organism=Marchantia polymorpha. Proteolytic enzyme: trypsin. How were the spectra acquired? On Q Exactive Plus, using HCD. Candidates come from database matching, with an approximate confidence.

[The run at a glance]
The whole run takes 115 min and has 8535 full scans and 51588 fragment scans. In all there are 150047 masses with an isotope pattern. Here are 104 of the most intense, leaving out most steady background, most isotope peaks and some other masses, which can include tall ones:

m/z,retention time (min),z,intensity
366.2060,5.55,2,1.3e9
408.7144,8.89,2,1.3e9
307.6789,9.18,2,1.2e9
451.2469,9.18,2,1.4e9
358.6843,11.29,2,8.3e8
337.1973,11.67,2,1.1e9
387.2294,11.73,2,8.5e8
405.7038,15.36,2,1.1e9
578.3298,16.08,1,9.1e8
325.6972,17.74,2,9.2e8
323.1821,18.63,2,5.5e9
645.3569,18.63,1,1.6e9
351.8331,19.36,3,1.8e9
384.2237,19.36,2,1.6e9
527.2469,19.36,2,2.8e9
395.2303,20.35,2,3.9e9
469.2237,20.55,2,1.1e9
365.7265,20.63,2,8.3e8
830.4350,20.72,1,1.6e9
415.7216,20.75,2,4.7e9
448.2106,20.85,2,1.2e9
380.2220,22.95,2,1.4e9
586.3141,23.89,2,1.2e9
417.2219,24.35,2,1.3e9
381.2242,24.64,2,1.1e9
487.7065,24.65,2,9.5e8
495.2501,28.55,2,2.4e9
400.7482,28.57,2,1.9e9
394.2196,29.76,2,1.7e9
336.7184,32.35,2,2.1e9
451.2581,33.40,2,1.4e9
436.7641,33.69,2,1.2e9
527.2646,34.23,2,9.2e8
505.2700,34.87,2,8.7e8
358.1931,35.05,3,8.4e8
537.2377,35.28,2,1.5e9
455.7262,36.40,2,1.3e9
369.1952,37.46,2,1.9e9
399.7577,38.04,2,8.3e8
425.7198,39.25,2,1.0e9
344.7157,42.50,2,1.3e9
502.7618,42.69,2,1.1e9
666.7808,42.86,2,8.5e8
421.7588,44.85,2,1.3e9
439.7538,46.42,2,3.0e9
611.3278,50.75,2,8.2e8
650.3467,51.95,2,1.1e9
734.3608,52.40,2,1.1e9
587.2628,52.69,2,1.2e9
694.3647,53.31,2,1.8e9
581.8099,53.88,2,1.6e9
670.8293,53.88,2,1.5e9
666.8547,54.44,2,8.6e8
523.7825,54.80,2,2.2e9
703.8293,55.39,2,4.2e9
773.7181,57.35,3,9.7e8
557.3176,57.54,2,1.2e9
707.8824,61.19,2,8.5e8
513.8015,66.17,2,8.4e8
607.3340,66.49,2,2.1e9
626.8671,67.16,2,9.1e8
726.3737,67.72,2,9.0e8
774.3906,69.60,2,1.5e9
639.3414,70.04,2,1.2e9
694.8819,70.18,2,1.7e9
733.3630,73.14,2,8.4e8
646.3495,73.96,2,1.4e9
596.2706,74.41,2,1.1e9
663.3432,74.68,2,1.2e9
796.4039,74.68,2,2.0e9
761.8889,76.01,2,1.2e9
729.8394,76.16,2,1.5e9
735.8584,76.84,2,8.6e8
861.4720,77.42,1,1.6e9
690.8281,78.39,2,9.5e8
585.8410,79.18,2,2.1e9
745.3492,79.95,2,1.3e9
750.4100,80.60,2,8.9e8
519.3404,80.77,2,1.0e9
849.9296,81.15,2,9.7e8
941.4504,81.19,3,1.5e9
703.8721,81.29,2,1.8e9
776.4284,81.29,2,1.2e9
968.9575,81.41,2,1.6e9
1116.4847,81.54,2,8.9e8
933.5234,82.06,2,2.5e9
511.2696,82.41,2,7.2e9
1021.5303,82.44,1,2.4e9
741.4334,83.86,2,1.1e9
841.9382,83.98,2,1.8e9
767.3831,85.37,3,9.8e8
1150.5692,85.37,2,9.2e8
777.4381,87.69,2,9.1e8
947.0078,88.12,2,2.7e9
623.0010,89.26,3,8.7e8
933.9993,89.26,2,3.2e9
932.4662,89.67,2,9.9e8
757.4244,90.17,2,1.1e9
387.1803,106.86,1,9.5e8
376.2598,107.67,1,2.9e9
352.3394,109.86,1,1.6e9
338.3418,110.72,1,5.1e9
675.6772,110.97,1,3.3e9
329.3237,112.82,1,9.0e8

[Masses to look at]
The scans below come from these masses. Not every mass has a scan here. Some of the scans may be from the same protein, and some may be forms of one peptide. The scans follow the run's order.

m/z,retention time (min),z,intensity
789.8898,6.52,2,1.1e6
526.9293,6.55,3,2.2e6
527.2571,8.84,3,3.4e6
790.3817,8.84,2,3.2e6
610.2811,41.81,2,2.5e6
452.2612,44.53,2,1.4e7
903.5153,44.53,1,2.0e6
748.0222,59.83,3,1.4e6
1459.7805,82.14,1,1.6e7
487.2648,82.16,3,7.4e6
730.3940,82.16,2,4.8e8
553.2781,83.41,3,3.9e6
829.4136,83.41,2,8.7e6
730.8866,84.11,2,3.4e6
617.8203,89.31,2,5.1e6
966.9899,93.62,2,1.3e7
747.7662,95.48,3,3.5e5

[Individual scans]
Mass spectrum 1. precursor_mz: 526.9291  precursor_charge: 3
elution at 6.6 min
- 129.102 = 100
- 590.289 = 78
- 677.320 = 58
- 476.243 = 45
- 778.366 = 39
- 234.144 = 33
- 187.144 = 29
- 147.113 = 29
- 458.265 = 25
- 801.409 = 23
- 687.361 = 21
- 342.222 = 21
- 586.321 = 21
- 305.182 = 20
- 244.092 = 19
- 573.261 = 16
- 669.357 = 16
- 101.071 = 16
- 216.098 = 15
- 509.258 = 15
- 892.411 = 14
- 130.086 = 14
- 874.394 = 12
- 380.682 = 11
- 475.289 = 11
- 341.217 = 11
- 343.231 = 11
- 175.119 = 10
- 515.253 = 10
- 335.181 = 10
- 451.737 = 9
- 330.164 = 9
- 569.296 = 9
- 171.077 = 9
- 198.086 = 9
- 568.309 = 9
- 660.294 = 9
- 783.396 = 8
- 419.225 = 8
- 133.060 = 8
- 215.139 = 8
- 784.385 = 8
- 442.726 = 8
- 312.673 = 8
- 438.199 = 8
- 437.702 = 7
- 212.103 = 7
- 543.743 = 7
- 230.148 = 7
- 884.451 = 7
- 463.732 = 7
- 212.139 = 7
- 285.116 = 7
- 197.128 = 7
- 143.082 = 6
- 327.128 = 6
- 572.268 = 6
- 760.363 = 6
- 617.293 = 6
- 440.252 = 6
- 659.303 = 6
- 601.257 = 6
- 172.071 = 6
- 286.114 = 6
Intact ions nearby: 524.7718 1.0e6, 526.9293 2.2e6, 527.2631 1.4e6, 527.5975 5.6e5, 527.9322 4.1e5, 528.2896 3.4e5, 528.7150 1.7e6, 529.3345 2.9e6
Peak assignments: 101.07 [imm Q]; 129.10 [y1-H2O]; 130.09 [y1-NH3]; 147.11 [y1]; 172.07 [internal NG]; 187.14 [internal TL-CO]; 197.13 [internal TL-H2O]; 198.09 [internal TN-H2O]; 212.14 [b2-H2O]; 215.14 [internal TL]; 216.10 [internal TN]; 230.15 [b2]; 234.14 [y2]; 244.09 [internal DQ]; 286.11 [internal NGN]; 305.18 [y3]; 330.16 [y7-H2O²⁺]; 335.18 [b6-H2O²⁺]; 343.23 [b3]; 380.68 [y8-H2O²⁺]; 419.23 [y4]; 437.70 [y9-H2O²⁺]; 438.20 [y9-NH3²⁺]; 440.25 [b4-H2O]; 442.73 [b8-H2O²⁺]; 451.74 [b8²⁺]; 458.27 [b4]; 476.24 [y5]; 568.31 [b5-H2O]; 569.30 [b5-NH3]; 572.27 [y6-H2O]; 573.26 [y6-NH3]; 586.32 [b5]; 590.29 [y6]; 659.30 [y7-H2O]; 660.29 [y7-NH3]; 669.36 [b6-H2O]; 677.32 [y7]; 687.36 [b6]; 760.36 [y8-H2O]; 778.37 [y8]; 783.40 [b7-H2O]; 784.39 [b7-NH3]; 801.41 [b7]; 874.39 [y9-H2O]; 884.45 [b8-H2O]; 892.41 [y9]
Proposed sequence: KTLDQTNTSNGNASK [0.99]

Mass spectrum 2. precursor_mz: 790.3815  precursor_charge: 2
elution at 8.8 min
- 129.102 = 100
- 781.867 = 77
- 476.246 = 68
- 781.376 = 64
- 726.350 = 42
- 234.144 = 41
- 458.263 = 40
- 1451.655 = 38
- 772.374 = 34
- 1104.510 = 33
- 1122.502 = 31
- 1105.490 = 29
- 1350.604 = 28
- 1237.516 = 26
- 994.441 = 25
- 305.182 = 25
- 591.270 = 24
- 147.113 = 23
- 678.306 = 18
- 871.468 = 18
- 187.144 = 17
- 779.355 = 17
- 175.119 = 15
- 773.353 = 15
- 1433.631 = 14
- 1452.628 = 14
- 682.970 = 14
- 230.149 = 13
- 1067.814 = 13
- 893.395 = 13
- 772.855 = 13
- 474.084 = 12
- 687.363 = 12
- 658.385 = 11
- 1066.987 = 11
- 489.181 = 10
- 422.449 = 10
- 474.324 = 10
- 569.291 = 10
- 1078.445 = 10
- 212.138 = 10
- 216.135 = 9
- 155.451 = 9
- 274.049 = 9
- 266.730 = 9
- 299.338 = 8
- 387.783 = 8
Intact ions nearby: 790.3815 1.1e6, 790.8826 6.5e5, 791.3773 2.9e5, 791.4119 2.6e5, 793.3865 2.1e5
Compared with scan 1, the neutral mass is about 0.98 Da heavier. The peaks in common include scan 1's b2, b4, b6, y1, y2, y3 and y5. Shifted by that mass: that scan's y6 to 591.27, y7 to 678.31, y8 to 779.36, y9 to 893.40.
Peak assignments: 129.10 [y1-H2O]; 147.11 [y1]; 212.14 [b2-H2O]; 216.14 [y2-H2O]; 230.15 [b2]; 234.14 [y2]; 305.18 [y3]; 458.26 [b4]; 476.25 [y5]; 569.29 [b5-NH3]; 591.27 [y6]; 678.31 [y7]; 687.36 [b6]; 779.36 [y8]; 781.38 [p-H2O²⁺]; 781.87 [p-NH3²⁺]; 893.40 [y9]; 994.44 [y10]; 1104.51 [b10]; 1105.49 [y11-NH3]; 1122.50 [y11]; 1237.52 [y12]; 1350.60 [y13]; 1433.63 [b14]; 1451.66 [y14]
Proposed sequence: KTLDQTNTSN[Deamidated]GNASK [0.99]

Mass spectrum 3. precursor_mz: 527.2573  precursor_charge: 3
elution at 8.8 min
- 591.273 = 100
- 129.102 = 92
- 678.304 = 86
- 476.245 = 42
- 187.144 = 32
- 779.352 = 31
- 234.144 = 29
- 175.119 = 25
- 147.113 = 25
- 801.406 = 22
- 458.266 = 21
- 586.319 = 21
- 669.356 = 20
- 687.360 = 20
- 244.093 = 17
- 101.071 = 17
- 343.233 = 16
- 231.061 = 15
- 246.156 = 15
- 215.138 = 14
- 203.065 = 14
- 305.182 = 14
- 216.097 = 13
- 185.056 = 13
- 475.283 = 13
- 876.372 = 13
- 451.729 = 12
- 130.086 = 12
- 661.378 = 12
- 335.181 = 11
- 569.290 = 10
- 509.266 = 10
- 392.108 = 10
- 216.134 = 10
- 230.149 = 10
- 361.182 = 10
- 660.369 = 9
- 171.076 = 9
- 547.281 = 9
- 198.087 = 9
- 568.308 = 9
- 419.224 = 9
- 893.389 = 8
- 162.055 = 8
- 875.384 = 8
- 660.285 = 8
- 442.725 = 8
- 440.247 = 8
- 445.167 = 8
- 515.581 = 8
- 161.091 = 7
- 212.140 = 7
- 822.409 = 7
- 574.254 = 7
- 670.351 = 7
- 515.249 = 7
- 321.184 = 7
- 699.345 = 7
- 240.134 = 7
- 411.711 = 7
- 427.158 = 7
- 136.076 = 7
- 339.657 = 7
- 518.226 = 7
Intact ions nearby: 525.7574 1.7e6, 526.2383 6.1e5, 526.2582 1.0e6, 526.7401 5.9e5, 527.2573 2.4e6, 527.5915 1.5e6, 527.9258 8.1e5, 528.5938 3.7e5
Same neutral mass as scan 2, in a different charge state and at about the same time. The peaks in common include scan 2's y1, y2, y3, y5, y6, y7, y8 and y9.
Peak assignments: 101.07 [imm Q]; 129.10 [y1-H2O]; 130.09 [y1-NH3]; 147.11 [y1]; 185.06 [internal SN[Deamidated]-H2O]; 187.14 [internal TL-CO]; 198.09 [internal TN-H2O]; 203.07 [internal SN[Deamidated]]; 212.14 [b2-H2O]; 215.14 [internal TL]; 216.10 [internal TN]; 216.13 [y2-H2O]; 230.15 [b2]; 234.14 [y2]; 244.09 [internal DQ]; 305.18 [y3]; 335.18 [b6-H2O²⁺]; 339.66 [y7²⁺]; 343.23 [b3]; 419.22 [y4]; 440.25 [b4-H2O]; 442.73 [b8-H2O²⁺]; 451.73 [b8²⁺]; 476.25 [y5]; 568.31 [b5-H2O]; 569.29 [b5-NH3]; 586.32 [b5]; 591.27 [y6]; 669.36 [b6-H2O]; 678.30 [y7]; 687.36 [b6]; 779.35 [y8]; 801.41 [b7]; 875.38 [y9-H2O]; 876.37 [y9-NH3]; 893.39 [y9]
Proposed sequence: KTLDQTNTSN[Deamidated]GNASK [0.99]

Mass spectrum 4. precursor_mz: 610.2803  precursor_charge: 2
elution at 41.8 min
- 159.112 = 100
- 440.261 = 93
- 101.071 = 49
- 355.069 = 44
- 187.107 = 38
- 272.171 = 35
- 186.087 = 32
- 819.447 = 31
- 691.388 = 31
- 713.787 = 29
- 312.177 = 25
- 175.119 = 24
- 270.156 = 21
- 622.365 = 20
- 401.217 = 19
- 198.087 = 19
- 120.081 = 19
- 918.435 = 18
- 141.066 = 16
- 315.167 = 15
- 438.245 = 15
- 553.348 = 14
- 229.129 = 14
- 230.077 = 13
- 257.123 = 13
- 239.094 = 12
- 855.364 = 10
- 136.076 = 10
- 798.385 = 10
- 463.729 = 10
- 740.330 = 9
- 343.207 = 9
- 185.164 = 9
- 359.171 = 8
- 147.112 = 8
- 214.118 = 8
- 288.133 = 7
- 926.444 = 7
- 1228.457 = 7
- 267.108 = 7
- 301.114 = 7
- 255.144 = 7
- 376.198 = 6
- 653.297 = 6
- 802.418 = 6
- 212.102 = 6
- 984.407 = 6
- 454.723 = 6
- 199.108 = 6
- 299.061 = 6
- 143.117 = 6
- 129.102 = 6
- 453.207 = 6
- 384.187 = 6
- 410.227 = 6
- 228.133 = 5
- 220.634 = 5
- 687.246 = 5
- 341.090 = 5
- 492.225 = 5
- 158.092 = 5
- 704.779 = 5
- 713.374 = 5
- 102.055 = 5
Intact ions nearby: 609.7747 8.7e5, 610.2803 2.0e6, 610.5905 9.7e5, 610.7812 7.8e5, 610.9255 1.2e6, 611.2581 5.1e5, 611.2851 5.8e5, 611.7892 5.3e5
Peak assignments: 102.06 [imm E]; 158.09 [y1-NH3]; 175.12 [y1]; 230.08 [b2]; 301.11 [b3]; 918.44 [y8]
Proposed sequence: NDAPDESIAMR isolated at M+1 [0.30]

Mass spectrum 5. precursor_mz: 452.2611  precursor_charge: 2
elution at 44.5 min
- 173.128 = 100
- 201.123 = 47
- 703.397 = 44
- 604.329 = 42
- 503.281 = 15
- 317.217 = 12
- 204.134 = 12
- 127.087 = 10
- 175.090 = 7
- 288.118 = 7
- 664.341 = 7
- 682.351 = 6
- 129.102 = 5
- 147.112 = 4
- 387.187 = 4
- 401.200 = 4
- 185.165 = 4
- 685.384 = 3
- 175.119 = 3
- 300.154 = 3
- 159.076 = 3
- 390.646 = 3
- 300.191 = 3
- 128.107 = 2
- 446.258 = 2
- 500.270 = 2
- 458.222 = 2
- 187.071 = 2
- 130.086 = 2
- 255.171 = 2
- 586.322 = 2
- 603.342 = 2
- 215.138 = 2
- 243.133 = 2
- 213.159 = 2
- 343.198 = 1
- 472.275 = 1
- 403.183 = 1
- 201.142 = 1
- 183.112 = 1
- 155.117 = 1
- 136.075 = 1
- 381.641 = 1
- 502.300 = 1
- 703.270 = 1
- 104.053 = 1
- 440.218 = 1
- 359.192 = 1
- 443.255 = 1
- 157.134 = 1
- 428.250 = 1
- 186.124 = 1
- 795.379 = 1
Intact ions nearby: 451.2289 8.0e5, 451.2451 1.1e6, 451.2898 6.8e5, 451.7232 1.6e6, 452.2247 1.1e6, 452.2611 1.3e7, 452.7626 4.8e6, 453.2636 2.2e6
Peak assignments: 129.10 [y1-H2O]; 130.09 [y1-NH3]; 147.11 [y1]; 159.08 [internal TG]; 173.13 [a2]; 183.11 [b2-H2O]; 185.17 [internal LV-CO]; 186.12 [y2-H2O]; 201.12 [b2]; 204.13 [y2]; 213.16 [internal LV]; 215.14 [internal EL-CO]; 243.13 [internal EL]; 288.12 [internal TGE]; 300.19 [b3]; 317.22 [y3]; 343.20 [y7-H2O²⁺]; 387.19 [internal VTGE]; 428.25 [y4-H2O]; 443.26 [p-H2O²⁺]; 446.26 [y4]; 503.28 [y5]; 586.32 [y6-H2O]; 604.33 [y6]; 685.38 [y7-H2O]; 703.40 [y7]
Proposed sequence: SLVTGELGK [0.99]
Probably co-isolated: DALTALGNK [z=2] - 187.07 [b2]; 300.15 [b3]; 401.20 [b4]; 502.30 [y5]; 603.34 [y6]

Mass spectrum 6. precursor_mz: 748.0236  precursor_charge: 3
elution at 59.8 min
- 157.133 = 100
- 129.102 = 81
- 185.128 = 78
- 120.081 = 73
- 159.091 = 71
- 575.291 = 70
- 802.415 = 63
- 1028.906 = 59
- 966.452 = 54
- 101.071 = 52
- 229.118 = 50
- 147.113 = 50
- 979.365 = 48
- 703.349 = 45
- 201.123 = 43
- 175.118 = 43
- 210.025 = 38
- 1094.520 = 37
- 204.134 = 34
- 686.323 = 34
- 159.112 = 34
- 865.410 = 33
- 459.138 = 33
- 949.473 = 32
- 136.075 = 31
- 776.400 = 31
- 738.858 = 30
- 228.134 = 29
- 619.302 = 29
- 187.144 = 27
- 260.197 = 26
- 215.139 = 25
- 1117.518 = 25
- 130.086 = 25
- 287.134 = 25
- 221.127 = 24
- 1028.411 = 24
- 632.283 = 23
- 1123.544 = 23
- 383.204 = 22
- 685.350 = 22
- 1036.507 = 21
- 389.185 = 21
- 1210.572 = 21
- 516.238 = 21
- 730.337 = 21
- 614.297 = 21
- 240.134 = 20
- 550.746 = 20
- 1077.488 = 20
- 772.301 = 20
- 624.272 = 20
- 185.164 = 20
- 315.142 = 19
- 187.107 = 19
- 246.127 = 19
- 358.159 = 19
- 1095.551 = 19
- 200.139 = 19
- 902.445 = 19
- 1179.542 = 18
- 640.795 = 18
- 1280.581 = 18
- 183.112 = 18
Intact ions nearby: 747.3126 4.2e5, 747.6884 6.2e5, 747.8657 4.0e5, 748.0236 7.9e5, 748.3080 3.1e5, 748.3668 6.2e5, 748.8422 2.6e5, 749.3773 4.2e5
Peak assignments: 101.07 [imm Q]; 120.08 [imm F]; 129.10 [y1-H2O]; 130.09 [y1-NH3]; 147.11 [y1]; 159.09 [imm W]; 187.11 [y2-NH3]; 201.12 [a2]; 204.13 [y2]; 229.12 [b2]; 358.16 [b3]; 516.24 [b9²⁺]; 550.75 [b10-H2O²⁺]; 575.29 [y5]; 686.32 [y6-NH3]; 703.35 [y6]; 802.42 [y7]; 949.47 [y8]; 1036.51 [y9]; 1123.54 [y10]; 1210.57 [y11]
Proposed sequence: VEEKPAM[Oxidation]ETSSSFVQGWQGK isolated at M+1 [0.98]

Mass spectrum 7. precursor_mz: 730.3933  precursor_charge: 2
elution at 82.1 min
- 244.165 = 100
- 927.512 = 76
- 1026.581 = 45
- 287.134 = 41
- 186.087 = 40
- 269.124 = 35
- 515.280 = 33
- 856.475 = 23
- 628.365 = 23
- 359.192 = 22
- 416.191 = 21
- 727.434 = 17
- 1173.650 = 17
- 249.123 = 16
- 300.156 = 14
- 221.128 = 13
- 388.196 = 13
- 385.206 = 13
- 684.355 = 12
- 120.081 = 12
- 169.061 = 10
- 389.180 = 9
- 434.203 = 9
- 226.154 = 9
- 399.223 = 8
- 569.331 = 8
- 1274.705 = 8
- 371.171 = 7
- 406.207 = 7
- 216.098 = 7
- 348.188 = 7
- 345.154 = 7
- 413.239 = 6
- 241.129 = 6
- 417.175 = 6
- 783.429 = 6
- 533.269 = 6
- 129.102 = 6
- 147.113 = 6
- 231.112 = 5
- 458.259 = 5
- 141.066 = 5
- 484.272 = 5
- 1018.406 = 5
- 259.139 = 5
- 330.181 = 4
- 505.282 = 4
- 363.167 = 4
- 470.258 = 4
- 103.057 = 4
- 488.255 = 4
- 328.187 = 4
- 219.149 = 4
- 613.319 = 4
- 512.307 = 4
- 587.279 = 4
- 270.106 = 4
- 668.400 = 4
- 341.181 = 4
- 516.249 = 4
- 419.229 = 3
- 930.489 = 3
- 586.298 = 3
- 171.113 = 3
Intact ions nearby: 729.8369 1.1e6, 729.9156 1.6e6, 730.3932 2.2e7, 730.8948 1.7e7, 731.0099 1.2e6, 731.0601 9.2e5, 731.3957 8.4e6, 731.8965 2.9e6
Peak assignments: 120.08 [imm F]; 129.10 [y1-H2O]; 147.11 [y1]; 169.06 [b2-NH3]; 171.11 [internal VA]; 186.09 [b2]; 216.10 [internal NT]; 221.13 [internal TF-CO]; 226.15 [y2-H2O]; 231.11 [internal TF-H2O]; 244.17 [y2]; 249.12 [internal TF]; 259.14 [a3]; 269.12 [b3-H2O]; 270.11 [b3-NH3]; 287.13 [b3]; 300.16 [internal VAE]; 330.18 [internal TFV-H2O]; 341.18 [y3-H2O]; 345.15 [internal NTF-H2O]; 348.19 [internal TFV]; 359.19 [y3]; 363.17 [internal NTF]; 385.21 [internal IGVD]; 399.22 [internal VAEV]; 406.21 [a4]; 413.24 [internal AEVI]; 416.19 [b4-H2O]; 417.18 [b4-NH3]; 419.23 [internal TFVA]; 434.20 [b4]; 458.26 [y4]; 505.28 [y10-NH3²⁺]; 515.28 [y5]; 516.25 [b5-NH3]; 533.27 [b5]; 586.30 [b6-H2O]; 587.28 [b6-NH3]; 628.37 [y6]; 727.43 [y7]; 856.48 [y8]; 927.51 [y9]; 1026.58 [y10]; 1173.65 [y11]; 1274.71 [y12]
Proposed sequence: ANTFVAEVIGVDPK [0.99]

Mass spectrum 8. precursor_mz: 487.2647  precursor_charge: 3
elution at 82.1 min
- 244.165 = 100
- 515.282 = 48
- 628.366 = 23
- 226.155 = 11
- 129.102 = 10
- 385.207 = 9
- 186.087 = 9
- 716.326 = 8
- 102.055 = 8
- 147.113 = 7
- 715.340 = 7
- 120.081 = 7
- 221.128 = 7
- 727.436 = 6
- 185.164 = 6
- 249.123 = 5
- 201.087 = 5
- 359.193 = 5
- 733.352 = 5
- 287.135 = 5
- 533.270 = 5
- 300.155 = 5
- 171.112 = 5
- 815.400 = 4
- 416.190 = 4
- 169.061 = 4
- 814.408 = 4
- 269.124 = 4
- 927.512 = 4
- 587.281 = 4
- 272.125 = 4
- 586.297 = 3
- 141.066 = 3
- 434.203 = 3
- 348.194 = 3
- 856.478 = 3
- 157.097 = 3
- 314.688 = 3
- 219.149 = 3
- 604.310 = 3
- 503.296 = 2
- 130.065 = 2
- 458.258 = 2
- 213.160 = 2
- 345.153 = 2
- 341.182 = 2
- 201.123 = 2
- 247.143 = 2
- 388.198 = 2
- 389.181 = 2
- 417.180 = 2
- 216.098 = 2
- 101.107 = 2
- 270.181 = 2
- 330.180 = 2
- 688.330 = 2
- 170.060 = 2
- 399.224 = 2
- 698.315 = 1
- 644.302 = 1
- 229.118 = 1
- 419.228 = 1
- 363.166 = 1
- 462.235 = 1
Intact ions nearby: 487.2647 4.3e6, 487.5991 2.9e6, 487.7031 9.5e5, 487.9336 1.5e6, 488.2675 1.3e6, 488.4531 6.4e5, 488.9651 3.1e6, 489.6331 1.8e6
Same neutral mass as scan 7, in a different charge state and at about the same time. Recurring here: that scan's y2, y3, y4, y5, y6, y7, y8 and y9.
Peak assignments: 101.11 [imm K]; 102.06 [imm E]; 120.08 [imm F]; 129.10 [y1-H2O]; 147.11 [y1]; 157.10 [internal GV]; 169.06 [b2-NH3]; 171.11 [internal VA]; 185.16 [internal VI-CO]; 186.09 [b2]; 201.09 [internal AE]; 201.12 [internal EV-CO]; 213.16 [internal VI]; 216.10 [internal NT]; 219.15 [internal FV-CO]; 221.13 [internal TF-CO]; 226.16 [y2-H2O]; 229.12 [internal EV]; 244.17 [y2]; 247.14 [internal FV]; 249.12 [internal TF]; 269.12 [b3-H2O]; 270.18 [internal VIG]; 272.13 [internal GVD]; 287.14 [b3]; 300.16 [internal VAE]; 314.69 [y6²⁺]; 330.18 [internal TFV-H2O]; 341.18 [y3-H2O]; 345.15 [internal NTF-H2O]; 348.19 [internal TFV]; 359.19 [y3]; 363.17 [internal NTF]; 385.21 [internal IGVD]; 399.22 [internal VAEV]; 416.19 [b4-H2O]; 417.18 [b4-NH3]; 419.23 [internal TFVA]; 434.20 [b4]; 458.26 [y4]; 462.24 [internal NTFV]; 515.28 [y5]; 533.27 [b5]; 586.30 [b6-H2O]; 587.28 [b6-NH3]; 604.31 [b6]; 628.37 [y6]; 715.34 [b7-H2O]; 716.33 [b7-NH3]; 727.44 [y7]; 733.35 [b7]; 814.41 [b8-H2O]; 815.40 [b8-NH3]; 856.48 [y8]; 927.51 [y9]
Proposed sequence: ANTFVAEVIGVDPK [0.99]

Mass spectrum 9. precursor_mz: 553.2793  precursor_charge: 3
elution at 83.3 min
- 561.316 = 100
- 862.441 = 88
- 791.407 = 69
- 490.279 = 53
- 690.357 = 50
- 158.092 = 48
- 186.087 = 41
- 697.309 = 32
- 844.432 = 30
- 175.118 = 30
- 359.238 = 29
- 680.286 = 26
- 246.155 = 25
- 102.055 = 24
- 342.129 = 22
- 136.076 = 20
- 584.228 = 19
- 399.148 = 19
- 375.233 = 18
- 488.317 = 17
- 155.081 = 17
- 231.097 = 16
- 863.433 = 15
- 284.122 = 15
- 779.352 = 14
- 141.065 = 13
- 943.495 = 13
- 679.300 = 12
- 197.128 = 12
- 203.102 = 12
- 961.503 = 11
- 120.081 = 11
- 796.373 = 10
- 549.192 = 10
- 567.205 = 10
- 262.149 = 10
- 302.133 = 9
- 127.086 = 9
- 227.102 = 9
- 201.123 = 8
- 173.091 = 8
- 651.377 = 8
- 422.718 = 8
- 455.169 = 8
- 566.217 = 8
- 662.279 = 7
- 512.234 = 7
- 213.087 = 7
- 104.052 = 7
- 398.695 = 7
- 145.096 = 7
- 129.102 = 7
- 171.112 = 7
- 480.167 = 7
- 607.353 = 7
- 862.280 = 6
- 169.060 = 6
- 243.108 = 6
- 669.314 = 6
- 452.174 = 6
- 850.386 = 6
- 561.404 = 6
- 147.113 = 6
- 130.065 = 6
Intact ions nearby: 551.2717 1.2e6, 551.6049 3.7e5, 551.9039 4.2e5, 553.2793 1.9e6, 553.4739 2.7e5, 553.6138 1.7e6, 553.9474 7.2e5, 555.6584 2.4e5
Peak assignments: 102.06 [imm E]; 104.05 [imm M]; 127.09 [internal GP-CO]; 145.10 [internal AT-CO]; 155.08 [internal GP]; 158.09 [a2]; 169.06 [b2-NH3]; 171.11 [internal VA]; 173.09 [internal AT]; 175.12 [y1]; 186.09 [b2]; 203.10 [internal TE-CO]; 213.09 [internal TE-H2O]; 227.10 [internal PE]; 231.10 [internal TE]; 243.11 [b3]; 246.16 [y2]; 284.12 [internal GPE]; 302.13 [internal ATE]; 342.13 [internal PED]; 359.24 [y3]; 399.15 [internal GPED]; 422.72 [y8-H2O²⁺]; 452.17 [b5-NH3]; 490.28 [y4]; 561.32 [y5]; 566.22 [b6-H2O]; 567.21 [b6-NH3]; 584.23 [b6]; 669.31 [a7]; 679.30 [b7-H2O]; 680.29 [b7-NH3]; 690.36 [y6]; 697.31 [b7]; 779.35 [b8-NH3]; 791.41 [y7]; 796.37 [b8]; 844.43 [y8-H2O]; 850.39 [b9-NH3]; 862.44 [y8]; 943.50 [y9-H2O]; 961.50 [y9]
Proposed sequence: NAGPEDLVATEAMLAR [0.99]

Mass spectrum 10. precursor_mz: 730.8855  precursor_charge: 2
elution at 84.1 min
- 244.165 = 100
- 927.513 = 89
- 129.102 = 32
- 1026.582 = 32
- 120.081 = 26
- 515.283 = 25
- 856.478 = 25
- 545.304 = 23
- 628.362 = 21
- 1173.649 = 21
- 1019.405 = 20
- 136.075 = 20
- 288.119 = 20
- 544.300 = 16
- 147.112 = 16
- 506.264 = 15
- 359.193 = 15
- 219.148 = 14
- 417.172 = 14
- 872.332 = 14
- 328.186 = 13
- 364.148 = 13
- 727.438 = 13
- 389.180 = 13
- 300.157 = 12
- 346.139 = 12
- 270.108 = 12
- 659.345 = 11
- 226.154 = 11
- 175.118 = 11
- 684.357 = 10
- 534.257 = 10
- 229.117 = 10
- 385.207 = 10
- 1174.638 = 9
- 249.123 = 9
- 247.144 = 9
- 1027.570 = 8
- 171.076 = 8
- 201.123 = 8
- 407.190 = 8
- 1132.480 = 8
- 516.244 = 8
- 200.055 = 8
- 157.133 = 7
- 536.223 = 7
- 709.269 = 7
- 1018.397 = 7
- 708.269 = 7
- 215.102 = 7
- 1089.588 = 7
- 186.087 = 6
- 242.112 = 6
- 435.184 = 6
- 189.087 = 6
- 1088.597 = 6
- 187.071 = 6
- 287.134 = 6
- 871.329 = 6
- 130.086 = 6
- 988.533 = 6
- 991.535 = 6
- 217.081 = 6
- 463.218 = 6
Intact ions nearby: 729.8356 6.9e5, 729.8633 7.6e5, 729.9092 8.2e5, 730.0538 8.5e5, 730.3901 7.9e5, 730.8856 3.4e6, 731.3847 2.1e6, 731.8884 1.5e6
Against scan 8, this peptide measures about 0.98 Da heavier. Shared peaks include that scan's y1, y2, y3, y5, y6, y7, y8 and y9. Moved by the same mass: that scan's b2 to 187.07, b3 to 288.12, b4 to 435.18, b5 to 534.26.
Peak assignments: 120.08 [imm F]; 129.10 [y1-H2O]; 130.09 [y1-NH3]; 147.11 [y1]; 187.07 [b2]; 189.09 [internal N[Deamidated]T-CO]; 201.12 [internal EV-CO]; 215.10 [internal VD]; 217.08 [internal N[Deamidated]T]; 219.15 [internal FV-CO]; 226.15 [y2-H2O]; 229.12 [internal EV]; 244.17 [y2]; 247.14 [internal FV]; 249.12 [internal TF]; 270.11 [b3-H2O]; 288.12 [b3]; 300.16 [internal VAE]; 346.14 [internal N[Deamidated]TF-H2O]; 359.19 [y3]; 364.15 [internal N[Deamidated]TF]; 385.21 [internal IGVD]; 407.19 [a4]; 417.17 [b4-H2O]; 435.18 [b4]; 463.22 [internal N[Deamidated]TFV]; 515.28 [y5]; 516.24 [b5-H2O]; 534.26 [b5]; 628.36 [y6]; 727.44 [y7]; 856.48 [y8]; 927.51 [y9]; 1026.58 [y10]; 1173.65 [y11]
Proposed sequence: AN[Deamidated]TFVAEVIGVDPK [0.95]

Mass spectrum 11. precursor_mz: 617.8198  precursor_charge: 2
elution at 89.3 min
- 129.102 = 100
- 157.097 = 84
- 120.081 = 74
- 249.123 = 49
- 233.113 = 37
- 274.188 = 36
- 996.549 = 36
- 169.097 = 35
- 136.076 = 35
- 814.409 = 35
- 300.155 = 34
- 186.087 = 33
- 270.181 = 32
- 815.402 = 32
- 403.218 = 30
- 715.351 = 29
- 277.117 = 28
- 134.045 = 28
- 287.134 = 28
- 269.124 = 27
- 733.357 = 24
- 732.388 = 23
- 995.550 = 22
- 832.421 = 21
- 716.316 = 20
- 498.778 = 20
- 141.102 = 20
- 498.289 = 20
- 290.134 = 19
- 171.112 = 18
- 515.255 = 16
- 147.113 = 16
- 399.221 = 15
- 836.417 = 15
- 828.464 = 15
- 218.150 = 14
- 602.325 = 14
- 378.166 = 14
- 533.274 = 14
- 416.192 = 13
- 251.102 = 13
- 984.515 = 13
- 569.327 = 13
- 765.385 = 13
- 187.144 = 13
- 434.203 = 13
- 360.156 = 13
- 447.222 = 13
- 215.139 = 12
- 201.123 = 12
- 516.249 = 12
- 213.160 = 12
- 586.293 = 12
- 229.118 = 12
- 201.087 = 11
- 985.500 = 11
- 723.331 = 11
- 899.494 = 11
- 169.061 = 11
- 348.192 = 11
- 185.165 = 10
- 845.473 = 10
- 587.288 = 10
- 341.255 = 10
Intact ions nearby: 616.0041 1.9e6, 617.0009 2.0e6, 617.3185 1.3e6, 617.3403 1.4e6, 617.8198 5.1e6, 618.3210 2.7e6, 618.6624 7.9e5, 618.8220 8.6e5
Against scan 7, this peptide measures about 225.15 Da lighter. Recurring here: scan 7's b2, b3, b4 and b5. Shifted by that mass: scan 7's y3 to 134.05 (y1 here), y4 to 233.11 (y2 here), y5 to 290.13 (y3 here), y6 to 403.22 (y4 here).
Peak assignments: 120.08 [imm F]; 134.05 [y1]; 169.06 [b2-NH3]; 186.09 [b2]; 233.11 [y2]; 269.12 [b3-H2O]; 270.18 [internal VIG]; 287.13 [b3]; 290.13 [y3]; 300.16 [internal VAE]; 348.19 [internal TFV]; 399.22 [internal VAEV]; 403.22 [y4]; 416.19 [b4-H2O]; 434.20 [b4]; 447.22 [internal FVAE]; 516.25 [b5-NH3]; 533.27 [b5]; 586.29 [b6-H2O]; 587.29 [b6-NH3]; 733.36 [b7]; 814.41 [b8-H2O]; 832.42 [b8]; 984.52 [b10-H2O]; 985.50 [b10-NH3]
Proposed sequence: ANTFVAEVIGVD [0.99]

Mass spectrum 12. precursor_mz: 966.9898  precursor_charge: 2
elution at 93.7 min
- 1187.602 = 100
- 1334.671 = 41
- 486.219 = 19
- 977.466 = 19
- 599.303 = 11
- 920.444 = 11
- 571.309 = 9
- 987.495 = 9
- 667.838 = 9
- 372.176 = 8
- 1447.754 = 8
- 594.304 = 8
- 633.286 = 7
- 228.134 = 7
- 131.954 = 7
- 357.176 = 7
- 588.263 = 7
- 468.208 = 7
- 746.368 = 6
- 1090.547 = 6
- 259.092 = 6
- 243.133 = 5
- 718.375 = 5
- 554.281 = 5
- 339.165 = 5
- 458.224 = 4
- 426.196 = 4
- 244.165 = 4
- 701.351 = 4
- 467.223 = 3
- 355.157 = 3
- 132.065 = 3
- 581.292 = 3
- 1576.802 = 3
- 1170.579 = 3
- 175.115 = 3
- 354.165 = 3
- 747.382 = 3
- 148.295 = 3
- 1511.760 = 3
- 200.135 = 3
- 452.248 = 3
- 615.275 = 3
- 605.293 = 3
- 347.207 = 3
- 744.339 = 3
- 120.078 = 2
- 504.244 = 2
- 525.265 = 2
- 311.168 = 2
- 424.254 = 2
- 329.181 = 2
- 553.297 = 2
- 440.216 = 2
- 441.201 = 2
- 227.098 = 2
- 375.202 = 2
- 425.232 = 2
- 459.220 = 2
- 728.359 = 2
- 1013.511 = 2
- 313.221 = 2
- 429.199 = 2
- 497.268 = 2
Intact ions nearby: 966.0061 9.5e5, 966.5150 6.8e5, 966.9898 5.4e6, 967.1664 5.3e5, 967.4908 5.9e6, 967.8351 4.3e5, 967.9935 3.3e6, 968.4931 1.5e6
Peak assignments: 120.08 [imm F]; 228.13 [b3]; 243.13 [internal IE]; 259.09 [internal EE]; 329.18 [a4]; 339.17 [b4-H2O]; 354.17 [internal IEE-H2O]; 357.18 [b4]; 372.18 [internal IEE]; 429.20 [internal GIEE]; 458.22 [a5]; 467.22 [y3]; 468.21 [b5-H2O]; 486.22 [b5]; 571.31 [a6]; 581.29 [b6-H2O]; 594.30 [y10²⁺]; 599.30 [b6]; 667.84 [y11²⁺]; 718.38 [a7]; 728.36 [b7-H2O]; 746.37 [b7]; 920.44 [y7]; 977.47 [y8]; 1090.55 [y9]; 1170.58 [y10-NH3]; 1187.60 [y10]; 1334.67 [y11]; 1447.75 [y12]; 1576.80 [y13]
Proposed sequence: GGIEEIFPLGPLNEYER [0.99]

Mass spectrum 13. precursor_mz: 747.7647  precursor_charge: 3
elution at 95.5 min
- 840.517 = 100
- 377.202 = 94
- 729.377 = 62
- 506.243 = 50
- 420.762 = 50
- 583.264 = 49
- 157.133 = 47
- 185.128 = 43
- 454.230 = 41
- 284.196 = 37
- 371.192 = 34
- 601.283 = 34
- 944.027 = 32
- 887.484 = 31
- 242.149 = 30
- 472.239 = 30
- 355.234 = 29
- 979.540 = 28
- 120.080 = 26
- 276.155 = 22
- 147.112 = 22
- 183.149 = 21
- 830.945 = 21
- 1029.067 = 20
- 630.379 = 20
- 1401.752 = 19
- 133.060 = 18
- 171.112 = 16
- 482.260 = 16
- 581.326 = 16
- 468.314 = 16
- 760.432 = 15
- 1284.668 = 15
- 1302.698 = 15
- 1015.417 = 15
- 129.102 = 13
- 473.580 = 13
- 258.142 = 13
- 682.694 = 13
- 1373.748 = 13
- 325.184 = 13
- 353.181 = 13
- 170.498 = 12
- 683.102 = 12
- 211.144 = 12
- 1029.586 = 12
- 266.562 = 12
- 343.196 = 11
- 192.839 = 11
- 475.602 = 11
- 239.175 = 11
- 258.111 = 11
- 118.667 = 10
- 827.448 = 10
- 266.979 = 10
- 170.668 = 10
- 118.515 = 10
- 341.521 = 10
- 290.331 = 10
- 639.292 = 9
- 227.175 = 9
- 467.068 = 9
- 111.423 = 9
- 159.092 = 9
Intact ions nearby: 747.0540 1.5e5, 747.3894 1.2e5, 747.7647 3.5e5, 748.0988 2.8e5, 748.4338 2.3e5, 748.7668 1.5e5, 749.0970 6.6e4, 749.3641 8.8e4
Peak assignments: none
Proposed sequence: unidentified

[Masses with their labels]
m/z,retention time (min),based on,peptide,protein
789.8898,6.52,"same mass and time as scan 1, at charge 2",KTLDQTNTSNGNASK,CBM20 domain-containing protein (A0AAF6AN82)
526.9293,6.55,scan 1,KTLDQTNTSNGNASK,CBM20 domain-containing protein (A0AAF6AN82)
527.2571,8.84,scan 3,KTLDQTNTSN[Deamidated]GNASK,CBM20 domain-containing protein (A0AAF6AN82)
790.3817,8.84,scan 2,KTLDQTNTSN[Deamidated]GNASK,CBM20 domain-containing protein (A0AAF6AN82)
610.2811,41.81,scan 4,NDAPDESIAMR isolated at M+1 (only a guess),"CBM20 domain-containing protein (A0AAF6AN82), if the peptide is right"
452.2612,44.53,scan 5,SLVTGELGK,CBM20 domain-containing protein (A0AAF6AN82)
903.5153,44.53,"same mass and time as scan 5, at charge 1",SLVTGELGK,CBM20 domain-containing protein (A0AAF6AN82)
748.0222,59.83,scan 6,VEEKPAM[Oxidation]ETSSSFVQGWQGK isolated at M+1,CBM20 domain-containing protein (A0AAF6AN82)
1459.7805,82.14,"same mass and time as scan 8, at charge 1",ANTFVAEVIGVDPK,Malate dehydrogenase (A0A176WH29)
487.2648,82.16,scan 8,ANTFVAEVIGVDPK,Malate dehydrogenase (A0A176WH29)
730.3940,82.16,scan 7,ANTFVAEVIGVDPK,Malate dehydrogenase (A0A176WH29)
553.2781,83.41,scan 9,NAGPEDLVATEAMLAR,CBM20 domain-containing protein (A0AAF6AN82)
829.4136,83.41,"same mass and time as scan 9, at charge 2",NAGPEDLVATEAMLAR,CBM20 domain-containing protein (A0AAF6AN82)
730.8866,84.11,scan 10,AN[Deamidated]TFVAEVIGVDPK,Malate dehydrogenase (A0A176WH29)
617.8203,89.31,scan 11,ANTFVAEVIGVD,Malate dehydrogenase (A0A176WH29)
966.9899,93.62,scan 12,GGIEEIFPLGPLNEYER,Malate dehydrogenase (A0A176WH29)
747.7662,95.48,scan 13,unassigned,-

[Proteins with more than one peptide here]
- Scans 1, 2, 3, 5, 6 and 9: 4 peptides of CBM20 domain-containing protein (Mp_1g09300, A0AAF6AN82). These scans cover residues 223-242, 292-300, 415-430 and 489-503 of its 1205 residues. Scan 4 may belong here too.
- Scans 7, 8, 10, 11 and 12: 3 peptides of Malate dehydrogenase (AXG93_3384s1160, A0A176WH29). These scans cover residues 191-204 and 311-327 of its 353 residues.